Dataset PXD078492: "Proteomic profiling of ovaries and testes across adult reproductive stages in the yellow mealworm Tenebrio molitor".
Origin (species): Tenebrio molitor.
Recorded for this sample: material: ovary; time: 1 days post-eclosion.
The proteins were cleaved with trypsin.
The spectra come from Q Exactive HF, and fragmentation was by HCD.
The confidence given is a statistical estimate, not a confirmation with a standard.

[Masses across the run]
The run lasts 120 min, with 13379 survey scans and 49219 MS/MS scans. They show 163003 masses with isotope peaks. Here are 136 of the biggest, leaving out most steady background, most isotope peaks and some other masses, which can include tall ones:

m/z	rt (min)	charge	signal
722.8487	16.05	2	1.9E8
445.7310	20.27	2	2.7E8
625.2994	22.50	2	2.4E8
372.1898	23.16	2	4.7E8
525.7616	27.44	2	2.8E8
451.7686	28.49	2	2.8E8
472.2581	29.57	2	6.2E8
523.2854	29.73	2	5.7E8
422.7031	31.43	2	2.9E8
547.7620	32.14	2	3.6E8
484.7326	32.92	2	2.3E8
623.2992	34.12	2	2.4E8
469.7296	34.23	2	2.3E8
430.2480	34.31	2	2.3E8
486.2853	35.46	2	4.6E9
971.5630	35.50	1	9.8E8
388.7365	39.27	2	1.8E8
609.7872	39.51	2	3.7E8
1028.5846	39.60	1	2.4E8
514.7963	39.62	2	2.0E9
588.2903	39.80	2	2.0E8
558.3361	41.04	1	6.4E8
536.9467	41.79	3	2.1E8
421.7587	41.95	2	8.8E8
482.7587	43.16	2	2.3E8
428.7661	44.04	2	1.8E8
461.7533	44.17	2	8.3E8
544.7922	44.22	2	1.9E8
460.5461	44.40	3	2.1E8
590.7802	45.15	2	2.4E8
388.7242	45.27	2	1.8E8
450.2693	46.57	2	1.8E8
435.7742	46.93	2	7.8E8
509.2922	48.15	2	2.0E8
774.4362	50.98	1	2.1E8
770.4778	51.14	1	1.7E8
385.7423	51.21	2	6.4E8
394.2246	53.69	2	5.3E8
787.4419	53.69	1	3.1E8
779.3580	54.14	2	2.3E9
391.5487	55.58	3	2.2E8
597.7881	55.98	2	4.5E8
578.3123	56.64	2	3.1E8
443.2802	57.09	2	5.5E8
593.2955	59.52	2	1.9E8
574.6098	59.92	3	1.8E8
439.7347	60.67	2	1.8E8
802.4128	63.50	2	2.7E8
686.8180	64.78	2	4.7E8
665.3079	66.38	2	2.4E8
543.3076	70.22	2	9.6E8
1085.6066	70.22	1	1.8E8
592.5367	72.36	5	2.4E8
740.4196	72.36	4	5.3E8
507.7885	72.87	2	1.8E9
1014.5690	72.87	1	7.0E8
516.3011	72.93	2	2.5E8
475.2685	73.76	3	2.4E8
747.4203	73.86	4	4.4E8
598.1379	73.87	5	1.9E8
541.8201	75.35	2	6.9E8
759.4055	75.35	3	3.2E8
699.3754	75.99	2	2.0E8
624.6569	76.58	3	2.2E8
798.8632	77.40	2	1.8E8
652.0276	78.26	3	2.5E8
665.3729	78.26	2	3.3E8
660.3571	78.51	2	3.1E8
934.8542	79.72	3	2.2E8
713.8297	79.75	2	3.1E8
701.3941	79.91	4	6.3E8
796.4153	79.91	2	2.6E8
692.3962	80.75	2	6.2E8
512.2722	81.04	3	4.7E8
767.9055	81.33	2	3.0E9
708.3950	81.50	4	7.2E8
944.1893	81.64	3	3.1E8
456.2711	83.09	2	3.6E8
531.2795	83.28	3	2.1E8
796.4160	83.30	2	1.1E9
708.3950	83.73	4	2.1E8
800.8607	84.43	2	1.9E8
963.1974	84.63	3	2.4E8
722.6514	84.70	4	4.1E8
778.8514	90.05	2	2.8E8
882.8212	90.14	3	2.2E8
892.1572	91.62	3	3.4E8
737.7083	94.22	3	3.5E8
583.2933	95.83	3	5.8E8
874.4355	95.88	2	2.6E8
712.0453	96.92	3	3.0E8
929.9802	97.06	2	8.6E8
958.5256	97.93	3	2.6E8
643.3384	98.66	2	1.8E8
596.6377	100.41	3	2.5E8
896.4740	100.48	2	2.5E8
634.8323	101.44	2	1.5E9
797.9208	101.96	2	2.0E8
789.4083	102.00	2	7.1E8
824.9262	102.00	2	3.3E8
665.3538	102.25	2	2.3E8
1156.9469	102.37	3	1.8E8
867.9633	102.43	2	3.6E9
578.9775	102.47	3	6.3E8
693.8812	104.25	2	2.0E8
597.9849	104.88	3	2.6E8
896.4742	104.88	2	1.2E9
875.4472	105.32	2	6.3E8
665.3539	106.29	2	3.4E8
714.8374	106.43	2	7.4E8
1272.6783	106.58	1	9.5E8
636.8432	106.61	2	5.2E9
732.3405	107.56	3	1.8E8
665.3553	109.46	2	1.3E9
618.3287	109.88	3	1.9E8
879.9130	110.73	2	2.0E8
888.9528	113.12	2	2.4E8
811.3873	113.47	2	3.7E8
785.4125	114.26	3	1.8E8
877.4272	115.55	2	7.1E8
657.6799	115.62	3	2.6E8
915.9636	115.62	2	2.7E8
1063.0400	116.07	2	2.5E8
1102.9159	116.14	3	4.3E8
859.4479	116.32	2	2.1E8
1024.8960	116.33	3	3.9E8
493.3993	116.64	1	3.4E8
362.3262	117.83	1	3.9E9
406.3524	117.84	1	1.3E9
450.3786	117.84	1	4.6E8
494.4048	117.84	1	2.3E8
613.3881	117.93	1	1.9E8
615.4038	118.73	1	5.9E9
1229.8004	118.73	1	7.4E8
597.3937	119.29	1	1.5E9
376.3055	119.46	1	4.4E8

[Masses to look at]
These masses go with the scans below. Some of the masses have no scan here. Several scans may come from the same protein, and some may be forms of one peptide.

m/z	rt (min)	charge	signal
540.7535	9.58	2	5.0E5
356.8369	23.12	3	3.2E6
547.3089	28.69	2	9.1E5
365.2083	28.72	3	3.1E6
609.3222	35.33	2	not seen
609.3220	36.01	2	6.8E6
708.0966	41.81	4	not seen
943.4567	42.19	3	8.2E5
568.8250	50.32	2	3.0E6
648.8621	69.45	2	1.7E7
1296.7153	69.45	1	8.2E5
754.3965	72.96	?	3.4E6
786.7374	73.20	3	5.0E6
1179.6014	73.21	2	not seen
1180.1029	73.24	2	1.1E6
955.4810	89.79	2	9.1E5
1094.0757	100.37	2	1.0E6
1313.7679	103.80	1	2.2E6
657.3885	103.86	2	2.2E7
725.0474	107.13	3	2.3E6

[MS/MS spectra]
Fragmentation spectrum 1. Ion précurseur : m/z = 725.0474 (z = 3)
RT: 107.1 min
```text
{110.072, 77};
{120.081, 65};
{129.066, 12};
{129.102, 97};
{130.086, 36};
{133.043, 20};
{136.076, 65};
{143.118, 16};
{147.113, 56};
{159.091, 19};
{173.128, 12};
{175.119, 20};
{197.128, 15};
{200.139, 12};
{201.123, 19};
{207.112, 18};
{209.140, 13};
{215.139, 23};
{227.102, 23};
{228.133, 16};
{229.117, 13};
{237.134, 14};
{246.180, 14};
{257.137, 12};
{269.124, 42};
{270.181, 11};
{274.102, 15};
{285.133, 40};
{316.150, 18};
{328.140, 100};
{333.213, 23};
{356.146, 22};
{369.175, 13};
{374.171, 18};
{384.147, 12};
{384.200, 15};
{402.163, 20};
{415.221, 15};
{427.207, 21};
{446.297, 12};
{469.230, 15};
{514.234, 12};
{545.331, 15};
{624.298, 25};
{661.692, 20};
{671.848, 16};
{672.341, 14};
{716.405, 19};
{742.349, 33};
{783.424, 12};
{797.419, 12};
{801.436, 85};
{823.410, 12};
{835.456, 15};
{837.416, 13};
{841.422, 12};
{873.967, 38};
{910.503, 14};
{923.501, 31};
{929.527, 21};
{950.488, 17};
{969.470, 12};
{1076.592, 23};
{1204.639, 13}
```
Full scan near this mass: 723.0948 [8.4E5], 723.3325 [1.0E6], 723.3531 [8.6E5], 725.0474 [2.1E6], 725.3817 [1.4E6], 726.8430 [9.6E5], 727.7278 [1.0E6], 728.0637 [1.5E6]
First choice: [Carbamyl]-FHVSLDVQQFKPEEISVK (85%)
Source protein: Uncharacterized protein (GEV33_004756, A0A8J6HFV5)
Assigned peaks: {"147.113": "y1", "246.180": "y2", "333.213": "y3", "446.297": "y4", "801.436": "y7", "929.527": "y8", "1076.592": "y9", "1204.639": "y10", "716.405": "y12++", "873.967": "y15++", "923.501": "y16++", "661.692": "y17+++", "328.140": "b2", "427.207": "b3", "514.234": "b4", "742.349": "b6", "841.422": "b7", "969.470": "b8", "129.102": "y1-H2O", "130.086": "y1-NH3", "215.139": "y4-NH3++", "783.424": "y7-H2O", "823.410": "b7-H2O", "173.128": "internal SL-CO", "200.139": "internal VQ-CO", "201.123": "internal SL", "209.140": "internal HV-CO", "227.102": "internal PE", "228.133": "internal VQ", "229.117": "internal LD", "237.134": "internal HV", "316.150": "internal SLD", "356.146": "internal PEE", "415.221": "internal VSLD", "469.230": "internal PEEI", "110.072": "H immonium", "120.081": "F immonium"}

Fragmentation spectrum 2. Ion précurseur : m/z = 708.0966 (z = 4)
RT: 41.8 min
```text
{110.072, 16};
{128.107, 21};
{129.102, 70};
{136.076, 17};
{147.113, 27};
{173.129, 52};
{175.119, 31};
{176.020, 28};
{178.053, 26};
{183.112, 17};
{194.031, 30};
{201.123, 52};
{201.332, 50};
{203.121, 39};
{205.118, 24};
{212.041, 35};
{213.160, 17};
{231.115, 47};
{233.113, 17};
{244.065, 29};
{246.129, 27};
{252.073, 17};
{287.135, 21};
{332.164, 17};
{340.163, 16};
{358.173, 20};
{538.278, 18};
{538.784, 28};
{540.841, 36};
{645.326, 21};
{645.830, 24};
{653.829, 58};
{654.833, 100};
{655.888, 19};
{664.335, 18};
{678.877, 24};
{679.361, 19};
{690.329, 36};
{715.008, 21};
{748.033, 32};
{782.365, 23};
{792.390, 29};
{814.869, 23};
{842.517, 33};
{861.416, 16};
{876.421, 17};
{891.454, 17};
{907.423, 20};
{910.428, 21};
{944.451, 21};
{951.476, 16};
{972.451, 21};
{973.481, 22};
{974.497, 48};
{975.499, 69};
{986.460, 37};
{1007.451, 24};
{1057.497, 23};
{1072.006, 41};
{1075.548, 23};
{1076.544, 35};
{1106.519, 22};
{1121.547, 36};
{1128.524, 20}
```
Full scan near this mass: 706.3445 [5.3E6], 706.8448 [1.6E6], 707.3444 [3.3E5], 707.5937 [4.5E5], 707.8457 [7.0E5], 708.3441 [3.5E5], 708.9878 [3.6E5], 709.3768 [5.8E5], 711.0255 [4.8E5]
First choice: VTGDNVVTVEGKHEEKEDEHGYISR isolated at M+2 (85%)
Source protein: Uncharacterized protein (GEV33_004756, A0A8J6HFV5)
Assigned peaks: {"175.119": "y1", "861.416": "y7", "814.869": "y13++", "907.423": "y15++", "1072.006": "y18++", "715.008": "y18+++", "1121.547": "y19++", "748.033": "y19+++", "876.421": "y23+++", "201.123": "b2", "358.173": "y6-NH3++", "183.112": "b2-H2O", "173.129": "a2", "110.072": "H immonium", "136.076": "Y immonium"}

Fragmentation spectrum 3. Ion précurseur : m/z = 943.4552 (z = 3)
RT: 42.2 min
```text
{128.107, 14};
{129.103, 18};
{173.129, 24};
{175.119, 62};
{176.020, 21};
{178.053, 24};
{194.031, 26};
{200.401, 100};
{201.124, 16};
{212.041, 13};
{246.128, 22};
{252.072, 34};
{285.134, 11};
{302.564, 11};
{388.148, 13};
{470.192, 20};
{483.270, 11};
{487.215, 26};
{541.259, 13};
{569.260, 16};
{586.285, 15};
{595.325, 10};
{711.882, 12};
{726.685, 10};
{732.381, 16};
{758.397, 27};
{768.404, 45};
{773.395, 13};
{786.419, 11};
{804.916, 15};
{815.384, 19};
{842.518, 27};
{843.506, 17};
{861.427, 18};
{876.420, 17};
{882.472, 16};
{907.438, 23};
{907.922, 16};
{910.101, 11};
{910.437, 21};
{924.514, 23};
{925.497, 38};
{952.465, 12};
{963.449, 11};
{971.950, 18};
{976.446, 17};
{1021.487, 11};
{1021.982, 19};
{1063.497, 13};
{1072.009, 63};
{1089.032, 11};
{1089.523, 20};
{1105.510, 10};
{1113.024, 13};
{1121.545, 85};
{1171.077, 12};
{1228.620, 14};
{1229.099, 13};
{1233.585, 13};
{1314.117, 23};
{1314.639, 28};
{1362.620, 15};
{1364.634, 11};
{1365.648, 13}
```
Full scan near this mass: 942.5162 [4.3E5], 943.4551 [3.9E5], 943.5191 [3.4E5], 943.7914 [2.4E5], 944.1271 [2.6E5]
First choice: VTGDNVVTVEGKHEEKEDEHGYISR isolated at M+1 (99%)
Source protein: Uncharacterized protein (GEV33_004756, A0A8J6HFV5)
Assigned peaks: {"175.119": "y1", "595.325": "y5", "732.381": "y6", "861.427": "y7", "976.446": "y8", "1105.510": "y9", "1233.585": "y10", "1362.620": "y11", "907.438": "y15++", "971.950": "y16++", "1021.487": "y17++", "1072.009": "y18++", "1121.545": "y19++", "1171.077": "y20++", "1314.117": "y23++", "876.420": "y23+++", "1364.634": "y24++", "910.101": "y24+++", "201.124": "b2", "487.215": "b5", "586.285": "b6", "963.449": "y16-NH3++", "1063.497": "y18-NH3++", "1113.024": "y19-NH3++", "470.192": "b5-NH3", "569.260": "b6-NH3", "768.404": "b8-H2O", "173.129": "a2", "388.148": "internal TGDN", "910.437": "y24+++ iso1", "1021.982": "y17++ iso1"}

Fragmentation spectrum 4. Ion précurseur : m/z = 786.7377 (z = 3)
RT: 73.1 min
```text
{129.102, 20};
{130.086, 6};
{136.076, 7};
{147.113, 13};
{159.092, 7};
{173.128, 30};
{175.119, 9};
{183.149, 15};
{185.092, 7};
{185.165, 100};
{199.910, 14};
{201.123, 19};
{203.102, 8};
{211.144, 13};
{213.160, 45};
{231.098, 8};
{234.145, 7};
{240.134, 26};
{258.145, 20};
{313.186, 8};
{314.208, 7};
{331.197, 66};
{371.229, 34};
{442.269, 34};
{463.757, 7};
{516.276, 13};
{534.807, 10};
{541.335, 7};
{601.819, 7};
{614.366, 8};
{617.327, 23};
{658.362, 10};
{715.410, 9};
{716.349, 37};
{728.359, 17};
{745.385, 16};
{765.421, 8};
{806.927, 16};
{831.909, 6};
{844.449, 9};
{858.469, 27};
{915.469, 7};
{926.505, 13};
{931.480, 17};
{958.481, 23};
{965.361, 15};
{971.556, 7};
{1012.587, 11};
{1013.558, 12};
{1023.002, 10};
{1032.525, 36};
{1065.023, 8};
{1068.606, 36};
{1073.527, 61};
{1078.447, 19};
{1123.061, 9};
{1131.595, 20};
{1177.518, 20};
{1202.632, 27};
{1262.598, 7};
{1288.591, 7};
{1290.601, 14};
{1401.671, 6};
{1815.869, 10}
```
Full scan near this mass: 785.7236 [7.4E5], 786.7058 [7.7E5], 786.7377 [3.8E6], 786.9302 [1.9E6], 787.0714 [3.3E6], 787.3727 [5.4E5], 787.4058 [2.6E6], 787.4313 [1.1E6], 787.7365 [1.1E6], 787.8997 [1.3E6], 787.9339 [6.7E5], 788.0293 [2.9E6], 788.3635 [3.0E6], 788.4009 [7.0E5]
First choice: IVTESTDC[Carbamidomethyl]RDIPIIQTGQPSK (99%)
Source protein: Uncharacterized protein (GEV33_004756, A0A8J6HFV5)
Assigned peaks: {"147.113": "y1", "234.145": "y2", "331.197": "y3", "516.276": "y5", "617.327": "y6", "745.385": "y7", "858.469": "y8", "971.556": "y9", "1068.606": "y10", "534.807": "y10++", "806.927": "y14++", "958.481": "y17++", "1023.002": "y18++", "1073.527": "y19++", "1123.061": "y20++", "213.160": "b2", "314.208": "b3", "1177.518": "b10", "1290.601": "b11", "129.102": "y1-H2O", "130.086": "y1-NH3", "313.186": "y3-H2O", "1065.023": "y19-NH3++", "185.165": "a2", "1262.598": "a11", "173.128": "internal VT-CO", "183.149": "internal IP-CO", "185.092": "internal PS", "201.123": "internal VT", "203.102": "internal TE-CO", "211.144": "internal IP", "231.098": "internal TE"}

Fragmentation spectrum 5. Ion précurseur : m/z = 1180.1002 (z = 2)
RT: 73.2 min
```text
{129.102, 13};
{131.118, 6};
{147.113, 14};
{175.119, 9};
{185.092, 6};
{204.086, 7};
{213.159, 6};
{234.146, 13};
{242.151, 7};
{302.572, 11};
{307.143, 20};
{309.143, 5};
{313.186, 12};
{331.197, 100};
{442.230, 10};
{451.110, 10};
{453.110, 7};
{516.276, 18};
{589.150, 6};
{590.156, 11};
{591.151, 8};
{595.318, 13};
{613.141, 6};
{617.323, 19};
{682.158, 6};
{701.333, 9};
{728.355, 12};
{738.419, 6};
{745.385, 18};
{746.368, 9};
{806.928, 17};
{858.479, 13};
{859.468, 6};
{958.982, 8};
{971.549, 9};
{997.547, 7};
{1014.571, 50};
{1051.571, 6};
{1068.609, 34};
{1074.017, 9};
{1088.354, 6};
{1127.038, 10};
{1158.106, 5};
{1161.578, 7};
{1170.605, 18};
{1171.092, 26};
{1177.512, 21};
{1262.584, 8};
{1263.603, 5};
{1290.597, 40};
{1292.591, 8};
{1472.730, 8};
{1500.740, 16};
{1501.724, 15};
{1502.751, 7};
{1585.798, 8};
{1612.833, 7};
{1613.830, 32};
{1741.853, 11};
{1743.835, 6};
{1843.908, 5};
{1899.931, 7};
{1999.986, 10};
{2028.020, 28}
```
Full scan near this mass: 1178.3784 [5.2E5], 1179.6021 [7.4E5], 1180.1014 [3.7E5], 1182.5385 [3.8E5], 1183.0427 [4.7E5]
First choice: IVTESTDC[Carbamidomethyl]RDIPIIQTGQPSK isolated at M+1 (99%)
Source protein: Uncharacterized protein (GEV33_004756, A0A8J6HFV5)
Assigned peaks: {"147.113": "y1", "234.146": "y2", "331.197": "y3", "516.276": "y5", "617.323": "y6", "745.385": "y7", "858.479": "y8", "971.549": "y9", "1068.609": "y10", "1612.833": "y14", "806.928": "y14++", "213.159": "b2", "746.368": "b7", "1177.512": "b10", "1290.597": "b11", "1500.740": "b13", "1613.830": "b14", "1741.853": "b15", "1899.931": "b17", "2028.020": "b18", "129.102": "y1-H2O", "313.186": "y3-H2O", "442.230": "y4-NH3", "1051.571": "y10-NH3", "728.355": "b7-H2O", "1472.730": "a13", "1170.605": "precursor-H2O++", "1171.092": "precursor-NH3++", "185.092": "internal PS", "242.151": "internal IQ"}

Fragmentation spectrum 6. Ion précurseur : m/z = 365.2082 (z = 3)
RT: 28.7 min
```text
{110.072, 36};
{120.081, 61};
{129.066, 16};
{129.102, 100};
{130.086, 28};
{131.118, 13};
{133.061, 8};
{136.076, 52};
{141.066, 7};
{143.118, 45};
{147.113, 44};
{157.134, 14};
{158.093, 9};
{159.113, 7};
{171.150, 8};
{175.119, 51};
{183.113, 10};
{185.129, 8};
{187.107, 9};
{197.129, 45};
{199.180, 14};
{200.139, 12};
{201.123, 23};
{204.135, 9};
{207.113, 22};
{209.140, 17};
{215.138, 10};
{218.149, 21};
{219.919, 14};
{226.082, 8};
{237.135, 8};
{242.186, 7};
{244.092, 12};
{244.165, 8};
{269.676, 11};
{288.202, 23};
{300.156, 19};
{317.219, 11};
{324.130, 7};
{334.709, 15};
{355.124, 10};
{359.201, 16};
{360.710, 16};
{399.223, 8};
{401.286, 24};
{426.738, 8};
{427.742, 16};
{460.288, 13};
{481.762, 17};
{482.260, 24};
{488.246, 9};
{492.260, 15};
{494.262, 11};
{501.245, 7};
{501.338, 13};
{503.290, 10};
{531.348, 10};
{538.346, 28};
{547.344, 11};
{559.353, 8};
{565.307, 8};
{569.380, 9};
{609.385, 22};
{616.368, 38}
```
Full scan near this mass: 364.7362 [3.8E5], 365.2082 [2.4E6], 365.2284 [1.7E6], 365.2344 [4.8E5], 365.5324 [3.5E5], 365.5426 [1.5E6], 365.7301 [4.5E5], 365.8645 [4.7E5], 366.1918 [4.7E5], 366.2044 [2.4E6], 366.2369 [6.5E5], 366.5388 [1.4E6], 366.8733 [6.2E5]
First choice: LQDQAHLLR (99%)
Source protein: Aminomethyltransferase, mitochondrial (GEV33_012734, A0A8J6L389)
Assigned peaks: {"175.119": "y1", "288.202": "y2", "401.286": "y3", "538.346": "y4", "269.676": "y4++", "609.385": "y5", "426.738": "y7++", "158.093": "y1-NH3", "360.710": "y6-NH3++", "481.762": "y8-H2O++", "482.260": "y8-NH3++", "359.201": "precursor-H2O+++", "110.072": "H immonium"}

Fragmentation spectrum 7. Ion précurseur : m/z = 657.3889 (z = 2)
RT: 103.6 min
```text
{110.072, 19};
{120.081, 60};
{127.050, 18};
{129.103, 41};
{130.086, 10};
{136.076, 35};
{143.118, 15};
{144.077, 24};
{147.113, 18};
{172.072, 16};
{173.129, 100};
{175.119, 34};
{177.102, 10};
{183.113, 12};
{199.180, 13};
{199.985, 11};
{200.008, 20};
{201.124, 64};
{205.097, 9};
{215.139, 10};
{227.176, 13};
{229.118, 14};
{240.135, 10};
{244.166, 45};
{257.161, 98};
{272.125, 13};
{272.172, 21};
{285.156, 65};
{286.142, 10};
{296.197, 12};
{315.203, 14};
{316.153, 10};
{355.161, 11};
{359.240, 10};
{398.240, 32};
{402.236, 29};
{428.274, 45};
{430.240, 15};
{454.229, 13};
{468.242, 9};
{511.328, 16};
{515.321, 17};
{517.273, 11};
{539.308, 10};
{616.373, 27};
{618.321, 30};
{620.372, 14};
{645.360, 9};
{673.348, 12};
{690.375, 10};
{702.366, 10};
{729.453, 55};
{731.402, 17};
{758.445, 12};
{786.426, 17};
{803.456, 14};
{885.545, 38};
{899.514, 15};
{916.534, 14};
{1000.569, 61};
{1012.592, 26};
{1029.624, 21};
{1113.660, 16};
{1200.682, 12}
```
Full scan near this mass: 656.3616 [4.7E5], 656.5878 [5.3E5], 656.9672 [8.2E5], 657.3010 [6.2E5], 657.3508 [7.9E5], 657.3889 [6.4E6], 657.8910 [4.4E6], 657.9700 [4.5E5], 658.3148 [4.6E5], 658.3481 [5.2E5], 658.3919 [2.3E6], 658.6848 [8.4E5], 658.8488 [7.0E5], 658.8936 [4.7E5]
First choice: LSIDGVLTISAPK (99%)
Source protein: Uncharacterized protein (GEV33_004756, A0A8J6HFV5)
Assigned peaks: {"147.113": "y1", "244.166": "y2", "315.203": "y3", "402.236": "y4", "515.321": "y5", "616.373": "y6", "729.453": "y7", "885.545": "y9", "1000.569": "y10", "1113.660": "y11", "1200.682": "y12", "201.124": "b2", "129.103": "y1-H2O", "130.086": "y1-NH3", "183.113": "b2-H2O", "296.197": "b3-H2O", "468.242": "b5-H2O", "173.129": "a2", "272.125": "internal DGV", "286.142": "internal IDG", "316.153": "internal SID"}

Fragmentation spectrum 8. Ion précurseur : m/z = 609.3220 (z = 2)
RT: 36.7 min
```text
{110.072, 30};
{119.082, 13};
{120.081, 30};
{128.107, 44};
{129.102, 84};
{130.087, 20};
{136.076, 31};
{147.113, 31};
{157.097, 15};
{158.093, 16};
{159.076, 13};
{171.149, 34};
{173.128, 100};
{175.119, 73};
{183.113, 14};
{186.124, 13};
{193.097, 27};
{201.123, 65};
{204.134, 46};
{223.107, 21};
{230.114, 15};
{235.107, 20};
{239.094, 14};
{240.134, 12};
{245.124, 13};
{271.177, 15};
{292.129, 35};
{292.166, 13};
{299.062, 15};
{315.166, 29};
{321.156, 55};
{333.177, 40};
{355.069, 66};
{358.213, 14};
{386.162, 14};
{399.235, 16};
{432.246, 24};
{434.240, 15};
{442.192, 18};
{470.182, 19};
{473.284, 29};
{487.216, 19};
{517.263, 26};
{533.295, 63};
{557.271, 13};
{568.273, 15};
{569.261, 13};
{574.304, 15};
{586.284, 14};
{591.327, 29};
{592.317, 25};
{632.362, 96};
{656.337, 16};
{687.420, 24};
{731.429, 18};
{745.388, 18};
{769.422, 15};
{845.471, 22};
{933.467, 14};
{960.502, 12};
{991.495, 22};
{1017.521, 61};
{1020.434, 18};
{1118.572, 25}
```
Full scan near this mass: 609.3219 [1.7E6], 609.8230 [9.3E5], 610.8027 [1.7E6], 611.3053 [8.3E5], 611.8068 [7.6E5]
First choice: VTGDNVVTVEGK (99%)
Source protein: Uncharacterized protein (GEV33_004756, A0A8J6HFV5)
Assigned peaks: {"147.113": "y1", "204.134": "y2", "333.177": "y3", "432.246": "y4", "533.295": "y5", "632.362": "y6", "731.429": "y7", "845.471": "y8", "960.502": "y9", "1017.521": "y10", "1118.572": "y11", "201.123": "b2", "487.216": "b5", "586.284": "b6", "129.102": "y1-H2O", "130.087": "y1-NH3", "186.124": "y2-H2O", "315.166": "y3-H2O", "183.113": "b2-H2O", "240.134": "b3-H2O", "568.273": "b6-H2O", "569.261": "b6-NH3", "173.128": "a2", "159.076": "internal TG"}

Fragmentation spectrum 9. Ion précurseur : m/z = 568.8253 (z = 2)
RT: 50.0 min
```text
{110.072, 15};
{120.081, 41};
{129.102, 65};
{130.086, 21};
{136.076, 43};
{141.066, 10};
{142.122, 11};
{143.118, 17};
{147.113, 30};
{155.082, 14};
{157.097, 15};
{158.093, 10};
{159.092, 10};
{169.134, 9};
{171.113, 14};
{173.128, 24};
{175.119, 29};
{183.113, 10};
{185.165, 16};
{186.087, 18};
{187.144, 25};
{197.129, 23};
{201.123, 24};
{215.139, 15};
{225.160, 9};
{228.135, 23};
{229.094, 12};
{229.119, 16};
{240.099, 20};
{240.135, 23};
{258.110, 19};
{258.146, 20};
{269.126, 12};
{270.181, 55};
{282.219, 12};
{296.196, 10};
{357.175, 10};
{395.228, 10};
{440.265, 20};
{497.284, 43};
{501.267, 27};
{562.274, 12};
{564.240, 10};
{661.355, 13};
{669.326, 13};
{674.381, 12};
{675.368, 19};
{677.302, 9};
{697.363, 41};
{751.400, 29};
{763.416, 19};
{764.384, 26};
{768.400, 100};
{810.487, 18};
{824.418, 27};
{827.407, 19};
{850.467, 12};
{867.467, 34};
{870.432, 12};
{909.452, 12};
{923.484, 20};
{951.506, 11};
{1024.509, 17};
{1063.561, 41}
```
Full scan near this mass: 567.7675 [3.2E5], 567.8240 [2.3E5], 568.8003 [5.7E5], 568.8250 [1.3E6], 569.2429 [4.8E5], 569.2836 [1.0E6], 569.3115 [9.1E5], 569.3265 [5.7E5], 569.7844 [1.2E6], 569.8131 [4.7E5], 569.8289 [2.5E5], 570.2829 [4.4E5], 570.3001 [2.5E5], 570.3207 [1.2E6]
First choice: VGLVAEAGPPAR (99%)
Source protein: Aminomethyltransferase, mitochondrial (GEV33_012734, A0A8J6L389)
Assigned peaks: {"175.119": "y1", "440.265": "y4", "497.284": "y5", "697.363": "y7", "768.400": "y8", "867.467": "y9", "157.097": "b2", "270.181": "b3", "158.093": "y1-NH3", "129.102": "a2", "240.099": "internal EAG-H2O", "258.110": "internal EAG"}

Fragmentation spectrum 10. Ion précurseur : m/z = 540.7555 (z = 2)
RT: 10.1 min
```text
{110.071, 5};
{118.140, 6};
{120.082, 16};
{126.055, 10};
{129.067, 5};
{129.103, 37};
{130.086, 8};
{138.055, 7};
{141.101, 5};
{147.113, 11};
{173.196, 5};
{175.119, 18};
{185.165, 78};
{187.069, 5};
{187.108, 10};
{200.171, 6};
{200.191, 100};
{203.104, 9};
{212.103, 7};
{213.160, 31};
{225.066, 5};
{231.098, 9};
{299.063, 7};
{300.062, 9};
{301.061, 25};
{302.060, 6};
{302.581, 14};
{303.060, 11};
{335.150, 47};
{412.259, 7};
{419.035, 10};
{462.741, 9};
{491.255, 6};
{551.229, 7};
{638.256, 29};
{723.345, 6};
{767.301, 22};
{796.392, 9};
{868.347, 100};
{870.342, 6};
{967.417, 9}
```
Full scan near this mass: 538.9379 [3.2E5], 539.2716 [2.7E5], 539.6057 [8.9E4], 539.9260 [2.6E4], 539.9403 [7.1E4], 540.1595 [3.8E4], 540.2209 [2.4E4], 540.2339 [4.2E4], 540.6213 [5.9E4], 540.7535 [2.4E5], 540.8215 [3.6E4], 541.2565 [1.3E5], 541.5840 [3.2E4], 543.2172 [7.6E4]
First choice: IVTESTDC[Carbamidomethyl]R (98%)
Source protein: Uncharacterized protein (GEV33_004756, A0A8J6HFV5)
Assigned peaks: {"175.119": "y1", "335.150": "y2", "551.229": "y4", "638.256": "y5", "767.301": "y6", "868.347": "y7", "967.417": "y8", "213.160": "b2", "185.165": "a2", "203.104": "internal TE-CO", "231.098": "internal TE"}

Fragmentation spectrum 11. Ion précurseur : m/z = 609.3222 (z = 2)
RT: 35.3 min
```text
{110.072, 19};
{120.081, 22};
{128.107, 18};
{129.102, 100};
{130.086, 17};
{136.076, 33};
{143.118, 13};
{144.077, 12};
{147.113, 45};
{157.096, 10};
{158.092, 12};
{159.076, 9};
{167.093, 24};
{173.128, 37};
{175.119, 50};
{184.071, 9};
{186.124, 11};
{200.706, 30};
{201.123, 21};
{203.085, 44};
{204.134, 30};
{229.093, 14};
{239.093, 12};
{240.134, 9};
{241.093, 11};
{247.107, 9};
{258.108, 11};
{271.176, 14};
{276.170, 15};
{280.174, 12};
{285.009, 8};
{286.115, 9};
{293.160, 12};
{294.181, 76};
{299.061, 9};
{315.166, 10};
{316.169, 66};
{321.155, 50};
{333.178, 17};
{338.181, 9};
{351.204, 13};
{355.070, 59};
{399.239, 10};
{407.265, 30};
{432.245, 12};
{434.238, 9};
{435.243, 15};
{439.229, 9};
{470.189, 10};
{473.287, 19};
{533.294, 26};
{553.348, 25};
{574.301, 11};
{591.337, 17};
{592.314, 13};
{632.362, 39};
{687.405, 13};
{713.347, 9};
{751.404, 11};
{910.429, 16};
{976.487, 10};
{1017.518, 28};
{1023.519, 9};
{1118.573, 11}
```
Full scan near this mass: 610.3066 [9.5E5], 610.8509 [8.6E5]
Same precursor as scan 8. The peaks in common include scan 8's y1, y2, y3, y4, y5, y6, y10 and y11.
First choice: VTGDNVVTVEGK (99%)
Source protein: Uncharacterized protein (GEV33_004756, A0A8J6HFV5)
Assigned peaks: {"147.113": "y1", "204.134": "y2", "333.178": "y3", "432.245": "y4", "533.294": "y5", "632.362": "y6", "1017.518": "y10", "1118.573": "y11", "201.123": "b2", "129.102": "y1-H2O", "130.086": "y1-NH3", "186.124": "y2-H2O", "315.166": "y3-H2O", "240.134": "b3-H2O", "470.189": "b5-NH3", "173.128": "a2"}

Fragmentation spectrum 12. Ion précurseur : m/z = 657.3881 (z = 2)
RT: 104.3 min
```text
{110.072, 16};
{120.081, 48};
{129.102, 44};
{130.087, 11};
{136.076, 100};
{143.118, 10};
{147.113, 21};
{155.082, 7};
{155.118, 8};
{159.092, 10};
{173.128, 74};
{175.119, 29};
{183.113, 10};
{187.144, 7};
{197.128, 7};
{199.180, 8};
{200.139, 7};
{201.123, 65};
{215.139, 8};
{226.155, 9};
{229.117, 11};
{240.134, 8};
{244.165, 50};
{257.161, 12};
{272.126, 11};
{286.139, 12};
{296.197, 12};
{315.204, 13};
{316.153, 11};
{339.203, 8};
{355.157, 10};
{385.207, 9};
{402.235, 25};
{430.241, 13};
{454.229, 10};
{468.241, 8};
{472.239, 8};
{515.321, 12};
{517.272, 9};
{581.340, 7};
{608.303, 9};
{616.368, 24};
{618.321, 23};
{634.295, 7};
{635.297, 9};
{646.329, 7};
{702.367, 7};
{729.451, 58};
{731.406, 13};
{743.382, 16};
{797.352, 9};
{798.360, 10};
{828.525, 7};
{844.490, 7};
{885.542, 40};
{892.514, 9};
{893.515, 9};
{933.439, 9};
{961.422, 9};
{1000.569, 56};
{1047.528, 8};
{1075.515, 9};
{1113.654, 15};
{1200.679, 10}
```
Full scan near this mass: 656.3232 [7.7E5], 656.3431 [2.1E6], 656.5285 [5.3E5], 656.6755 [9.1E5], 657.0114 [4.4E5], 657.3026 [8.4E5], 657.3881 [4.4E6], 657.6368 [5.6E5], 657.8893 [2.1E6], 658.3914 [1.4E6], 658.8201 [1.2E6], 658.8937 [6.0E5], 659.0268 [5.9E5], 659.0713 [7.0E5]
Same precursor as scan 7. The peaks in common include that scan's y4, y5, y6, y7, y9, y10, y11 and y12.
First choice: LSIDGVLTISAPK (99%)
Source protein: Uncharacterized protein (GEV33_004756, A0A8J6HFV5)
Assigned peaks: {"147.113": "y1", "244.165": "y2", "315.204": "y3", "402.235": "y4", "515.321": "y5", "616.368": "y6", "729.451": "y7", "828.525": "y8", "885.542": "y9", "1000.569": "y10", "1113.654": "y11", "1200.679": "y12", "201.123": "b2", "129.102": "y1-H2O", "130.087": "y1-NH3", "226.155": "y2-H2O", "385.207": "y4-NH3", "183.113": "b2-H2O", "296.197": "b3-H2O", "173.128": "a2", "187.144": "internal LT-CO", "197.128": "internal LT-H2O", "215.139": "internal LT", "229.117": "internal ID", "272.126": "internal DGV", "286.139": "internal IDG", "316.153": "internal SID"}

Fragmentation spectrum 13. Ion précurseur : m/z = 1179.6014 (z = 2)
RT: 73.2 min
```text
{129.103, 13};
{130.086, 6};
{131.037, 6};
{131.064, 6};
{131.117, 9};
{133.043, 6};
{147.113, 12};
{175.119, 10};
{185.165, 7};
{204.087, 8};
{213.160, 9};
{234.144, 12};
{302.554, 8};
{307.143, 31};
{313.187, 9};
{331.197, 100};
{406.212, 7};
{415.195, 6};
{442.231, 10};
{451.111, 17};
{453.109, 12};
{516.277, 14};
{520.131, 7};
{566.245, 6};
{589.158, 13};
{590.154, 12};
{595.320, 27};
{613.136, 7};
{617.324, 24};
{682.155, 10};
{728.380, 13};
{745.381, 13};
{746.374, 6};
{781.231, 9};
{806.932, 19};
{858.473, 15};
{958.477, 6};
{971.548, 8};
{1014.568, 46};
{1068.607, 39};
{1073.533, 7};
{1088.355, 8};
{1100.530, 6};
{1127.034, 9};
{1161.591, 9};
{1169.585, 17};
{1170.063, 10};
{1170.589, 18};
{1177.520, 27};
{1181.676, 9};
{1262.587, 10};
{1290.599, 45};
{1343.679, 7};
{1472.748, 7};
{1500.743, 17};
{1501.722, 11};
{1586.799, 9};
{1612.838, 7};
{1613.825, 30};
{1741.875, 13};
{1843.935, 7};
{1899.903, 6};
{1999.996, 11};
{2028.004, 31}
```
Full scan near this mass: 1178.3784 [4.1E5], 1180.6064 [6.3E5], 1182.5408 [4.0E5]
Same neutral mass as scan 4, in a different charge state and at about the same time. The peaks in common include scan 4's y6, y7, y8, y9, y10, y14++, y17++ and y19++.
First choice: IVTESTDC[Carbamidomethyl]RDIPIIQTGQPSK (99%)
Source protein: Uncharacterized protein (GEV33_004756, A0A8J6HFV5)
Assigned peaks: {"147.113": "y1", "234.144": "y2", "331.197": "y3", "516.277": "y5", "617.324": "y6", "745.381": "y7", "858.473": "y8", "971.548": "y9", "1068.607": "y10", "1181.676": "y11", "1612.838": "y14", "806.932": "y14++", "958.477": "y17++", "1073.533": "y19++", "213.160": "b2", "1177.520": "b10", "1290.599": "b11", "1500.743": "b13", "1613.825": "b14", "1741.875": "b15", "2028.004": "b18", "129.103": "y1-H2O", "130.086": "y1-NH3", "313.187": "y3-H2O", "442.231": "y4-NH3", "185.165": "a2", "1472.748": "a13", "1170.589": "precursor-H2O++", "415.195": "internal QTGQ", "133.043": "C(cam) immonium"}

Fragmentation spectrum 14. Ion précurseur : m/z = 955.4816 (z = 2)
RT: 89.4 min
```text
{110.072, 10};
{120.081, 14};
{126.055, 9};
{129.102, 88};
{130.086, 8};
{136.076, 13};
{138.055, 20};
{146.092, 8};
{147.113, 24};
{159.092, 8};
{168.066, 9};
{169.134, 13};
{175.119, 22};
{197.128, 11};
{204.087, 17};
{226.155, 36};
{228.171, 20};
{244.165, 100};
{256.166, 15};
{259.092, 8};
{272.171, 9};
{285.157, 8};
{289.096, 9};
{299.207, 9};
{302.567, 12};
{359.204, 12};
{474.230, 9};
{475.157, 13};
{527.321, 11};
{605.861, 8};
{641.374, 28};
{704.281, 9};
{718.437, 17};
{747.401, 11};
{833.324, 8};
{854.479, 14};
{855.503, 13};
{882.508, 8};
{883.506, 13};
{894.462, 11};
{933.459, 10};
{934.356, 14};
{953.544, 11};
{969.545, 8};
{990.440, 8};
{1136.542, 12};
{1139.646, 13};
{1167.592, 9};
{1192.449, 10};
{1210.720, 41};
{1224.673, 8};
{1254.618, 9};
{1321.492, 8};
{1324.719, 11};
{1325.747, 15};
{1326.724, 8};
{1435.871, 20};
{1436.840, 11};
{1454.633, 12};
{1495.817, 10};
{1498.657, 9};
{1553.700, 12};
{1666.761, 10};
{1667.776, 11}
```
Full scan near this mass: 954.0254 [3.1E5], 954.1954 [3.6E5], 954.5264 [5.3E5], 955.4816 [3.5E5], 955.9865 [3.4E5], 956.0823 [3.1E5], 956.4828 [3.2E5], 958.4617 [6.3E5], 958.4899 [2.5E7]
First choice: unknown

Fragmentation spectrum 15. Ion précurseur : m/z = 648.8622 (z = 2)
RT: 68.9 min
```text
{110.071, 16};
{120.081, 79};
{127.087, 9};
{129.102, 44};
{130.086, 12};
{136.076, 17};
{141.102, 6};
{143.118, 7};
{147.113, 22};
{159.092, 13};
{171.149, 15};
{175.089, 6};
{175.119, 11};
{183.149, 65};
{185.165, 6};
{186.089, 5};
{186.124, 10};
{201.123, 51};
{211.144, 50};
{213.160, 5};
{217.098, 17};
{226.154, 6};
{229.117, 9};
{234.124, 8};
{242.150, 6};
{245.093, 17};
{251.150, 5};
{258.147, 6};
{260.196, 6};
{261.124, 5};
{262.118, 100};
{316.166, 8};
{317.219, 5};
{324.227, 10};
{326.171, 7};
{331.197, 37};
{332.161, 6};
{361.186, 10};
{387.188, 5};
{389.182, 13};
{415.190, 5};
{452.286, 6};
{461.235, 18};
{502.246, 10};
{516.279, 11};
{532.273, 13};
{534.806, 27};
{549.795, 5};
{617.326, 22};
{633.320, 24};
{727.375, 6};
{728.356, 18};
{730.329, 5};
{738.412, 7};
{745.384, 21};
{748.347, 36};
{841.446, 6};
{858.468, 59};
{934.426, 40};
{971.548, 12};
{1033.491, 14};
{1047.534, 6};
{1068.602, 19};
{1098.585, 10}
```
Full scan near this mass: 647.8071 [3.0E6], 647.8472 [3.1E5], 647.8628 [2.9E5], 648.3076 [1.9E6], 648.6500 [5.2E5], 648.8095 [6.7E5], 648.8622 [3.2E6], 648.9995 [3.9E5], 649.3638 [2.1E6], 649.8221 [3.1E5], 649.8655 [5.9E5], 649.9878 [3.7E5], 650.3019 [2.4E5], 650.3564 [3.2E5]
Compared with scan 13, the neutral mass is about 1061.48 Da lighter. Recurring here: scan 13's y1, y3, y5, y6, y7, y8, y9 and y10. Shifted by that mass: scan 13's b11 to 229.117 (b2 here).
First choice: DIPIIQTGQPSK (99%)
Source protein: Uncharacterized protein (GEV33_004756, A0A8J6HFV5)
Assigned peaks: {"147.113": "y1", "331.197": "y3", "516.279": "y5", "617.326": "y6", "745.384": "y7", "858.468": "y8", "971.548": "y9", "1068.602": "y10", "534.806": "y10++", "229.117": "b2", "326.171": "b3", "129.102": "y1-H2O", "130.086": "y1-NH3", "727.375": "y7-H2O", "728.356": "y7-NH3", "841.446": "y8-NH3", "201.123": "a2", "324.227": "internal IPI", "415.190": "internal QTGQ", "452.286": "internal PIIQ"}
Probably co-isolated: FNVWDTAGQEK, charge 2, m/z 647.81; its peaks: b2 262.118, b3 361.186, y4 461.235, y5 532.273, y6 633.320, y7 748.347, y8 934.426, y9 1033.491

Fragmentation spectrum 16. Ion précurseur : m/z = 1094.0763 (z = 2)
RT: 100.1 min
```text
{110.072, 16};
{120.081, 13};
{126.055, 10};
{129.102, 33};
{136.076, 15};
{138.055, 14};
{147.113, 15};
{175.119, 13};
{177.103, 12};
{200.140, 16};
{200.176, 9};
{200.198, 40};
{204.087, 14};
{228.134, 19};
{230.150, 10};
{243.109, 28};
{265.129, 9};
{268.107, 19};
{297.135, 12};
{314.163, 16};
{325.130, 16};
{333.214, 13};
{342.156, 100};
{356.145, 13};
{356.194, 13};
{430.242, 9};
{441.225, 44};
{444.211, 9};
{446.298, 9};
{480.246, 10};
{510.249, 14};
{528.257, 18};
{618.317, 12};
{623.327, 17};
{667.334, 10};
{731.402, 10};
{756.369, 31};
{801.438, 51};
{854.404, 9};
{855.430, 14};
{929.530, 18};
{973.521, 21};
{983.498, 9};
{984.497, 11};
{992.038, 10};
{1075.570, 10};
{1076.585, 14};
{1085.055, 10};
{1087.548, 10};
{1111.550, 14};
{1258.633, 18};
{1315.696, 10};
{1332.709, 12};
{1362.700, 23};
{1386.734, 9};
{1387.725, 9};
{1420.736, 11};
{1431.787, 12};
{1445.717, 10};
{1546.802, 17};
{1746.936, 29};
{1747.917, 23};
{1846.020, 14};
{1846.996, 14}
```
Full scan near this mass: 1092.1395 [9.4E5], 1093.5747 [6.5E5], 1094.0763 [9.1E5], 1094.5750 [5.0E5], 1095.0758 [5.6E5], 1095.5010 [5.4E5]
Compared with scan 1, this peptide measures about 14.02 Da heavier. Shared peaks include scan 1's y1, y3, y4, y7, y8 and y9. Shifted by that mass: scan 1's b2 to 342.156, b3 to 441.225, b4 to 528.257, b6 to 756.369, b7 to 855.430.
First choice: [Carbamidomethyl]-FHVSLDVQQFKPEEISVK (75%) or FH[Carbamidomethyl]VSLDVQQFKPEEISVK (10%)
Positional isomers that this scan does not fully resolve.
Source protein: Uncharacterized protein (GEV33_004756, A0A8J6HFV5)
Assigned peaks for the leading candidate: {"147.113": "y1", "333.214": "y3", "446.298": "y4", "801.438": "y7", "929.530": "y8", "1076.585": "y9", "1332.709": "y11", "1431.787": "y12", "1546.802": "y13", "1746.936": "y15", "1846.020": "y16", "992.038": "y17++", "342.156": "b2", "441.225": "b3", "528.257": "b4", "756.369": "b6", "855.430": "b7", "983.498": "b8", "1111.550": "b9", "1258.633": "b10", "1386.734": "b11", "129.102": "y1-H2O", "1315.696": "y11-NH3", "510.249": "b4-H2O", "623.327": "b5-H2O", "177.103": "a1", "314.163": "a2", "200.140": "internal VQ-CO", "228.134": "internal VQ", "356.145": "internal PEE", "356.194": "internal VQQ", "110.072": "H immonium", "120.081": "F immonium", "984.497": "b8 iso1"}

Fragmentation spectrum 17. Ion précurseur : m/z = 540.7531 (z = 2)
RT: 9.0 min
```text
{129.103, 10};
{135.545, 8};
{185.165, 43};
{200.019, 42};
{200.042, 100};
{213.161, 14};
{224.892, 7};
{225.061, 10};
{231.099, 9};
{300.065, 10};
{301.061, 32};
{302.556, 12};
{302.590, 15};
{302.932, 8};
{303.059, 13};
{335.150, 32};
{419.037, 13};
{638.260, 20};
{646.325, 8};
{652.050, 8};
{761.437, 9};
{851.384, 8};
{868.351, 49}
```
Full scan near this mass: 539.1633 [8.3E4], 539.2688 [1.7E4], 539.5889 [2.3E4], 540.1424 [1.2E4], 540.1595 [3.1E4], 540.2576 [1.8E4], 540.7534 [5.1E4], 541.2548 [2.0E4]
Same precursor as scan 10. The peaks in common include that scan's b2, y2, y5 and y7.
First choice: IVTESTDC[Carbamidomethyl]R (65%)
Source protein: Uncharacterized protein (GEV33_004756, A0A8J6HFV5), if the peptide is right
Assigned peaks: {"335.150": "y2", "638.260": "y5", "868.351": "y7", "213.161": "b2", "185.165": "a2"}

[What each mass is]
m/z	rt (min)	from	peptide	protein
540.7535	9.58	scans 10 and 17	IVTESTDC[Carbamidomethyl]R	Uncharacterized protein (A0A8J6HFV5)
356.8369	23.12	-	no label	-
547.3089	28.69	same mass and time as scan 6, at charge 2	LQDQAHLLR	Aminomethyltransferase, mitochondrial (A0A8J6L389)
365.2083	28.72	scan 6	LQDQAHLLR	Aminomethyltransferase, mitochondrial (A0A8J6L389)
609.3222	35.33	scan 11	VTGDNVVTVEGK	Uncharacterized protein (A0A8J6HFV5)
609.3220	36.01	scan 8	VTGDNVVTVEGK	Uncharacterized protein (A0A8J6HFV5)
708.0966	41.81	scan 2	VTGDNVVTVEGKHEEKEDEHGYISR isolated at M+2	Uncharacterized protein (A0A8J6HFV5)
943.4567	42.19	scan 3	VTGDNVVTVEGKHEEKEDEHGYISR isolated at M+1	Uncharacterized protein (A0A8J6HFV5)
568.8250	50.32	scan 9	VGLVAEAGPPAR	Aminomethyltransferase, mitochondrial (A0A8J6L389)
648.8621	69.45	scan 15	DIPIIQTGQPSK	Uncharacterized protein (A0A8J6HFV5)
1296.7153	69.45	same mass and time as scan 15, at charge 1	DIPIIQTGQPSK	Uncharacterized protein (A0A8J6HFV5)
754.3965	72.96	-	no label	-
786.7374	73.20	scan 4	IVTESTDC[Carbamidomethyl]RDIPIIQTGQPSK	Uncharacterized protein (A0A8J6HFV5)
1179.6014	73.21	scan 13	IVTESTDC[Carbamidomethyl]RDIPIIQTGQPSK	Uncharacterized protein (A0A8J6HFV5)
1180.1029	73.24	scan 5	IVTESTDC[Carbamidomethyl]RDIPIIQTGQPSK isolated at M+1	Uncharacterized protein (A0A8J6HFV5)
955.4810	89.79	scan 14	no label	-
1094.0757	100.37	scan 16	[Carbamidomethyl]-FHVSLDVQQFKPEEISVK (site uncertain)	Uncharacterized protein (A0A8J6HFV5)
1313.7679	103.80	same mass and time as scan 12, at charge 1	LSIDGVLTISAPK	Uncharacterized protein (A0A8J6HFV5)
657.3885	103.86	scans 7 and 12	LSIDGVLTISAPK	Uncharacterized protein (A0A8J6HFV5)
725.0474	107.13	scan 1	[Carbamyl]-FHVSLDVQQFKPEEISVK	Uncharacterized protein (A0A8J6HFV5)

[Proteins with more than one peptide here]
- Scans 1, 2, 3, 4, 5, 7, 8, 10, 11, 12, 13, 15 and 16: 7 peptides of Uncharacterized protein (GEV33_004756, A0A8J6HFV5). These scans cover residues 1315-1357 and 1378-1411 of its 1429 residues. Scan 17 may belong here too.
- Scans 6 and 9: 2 peptides of Aminomethyltransferase, mitochondrial (GEV33_012734, A0A8J6L389). These scans cover residues 447-455 and 623-634 of its 969 residues.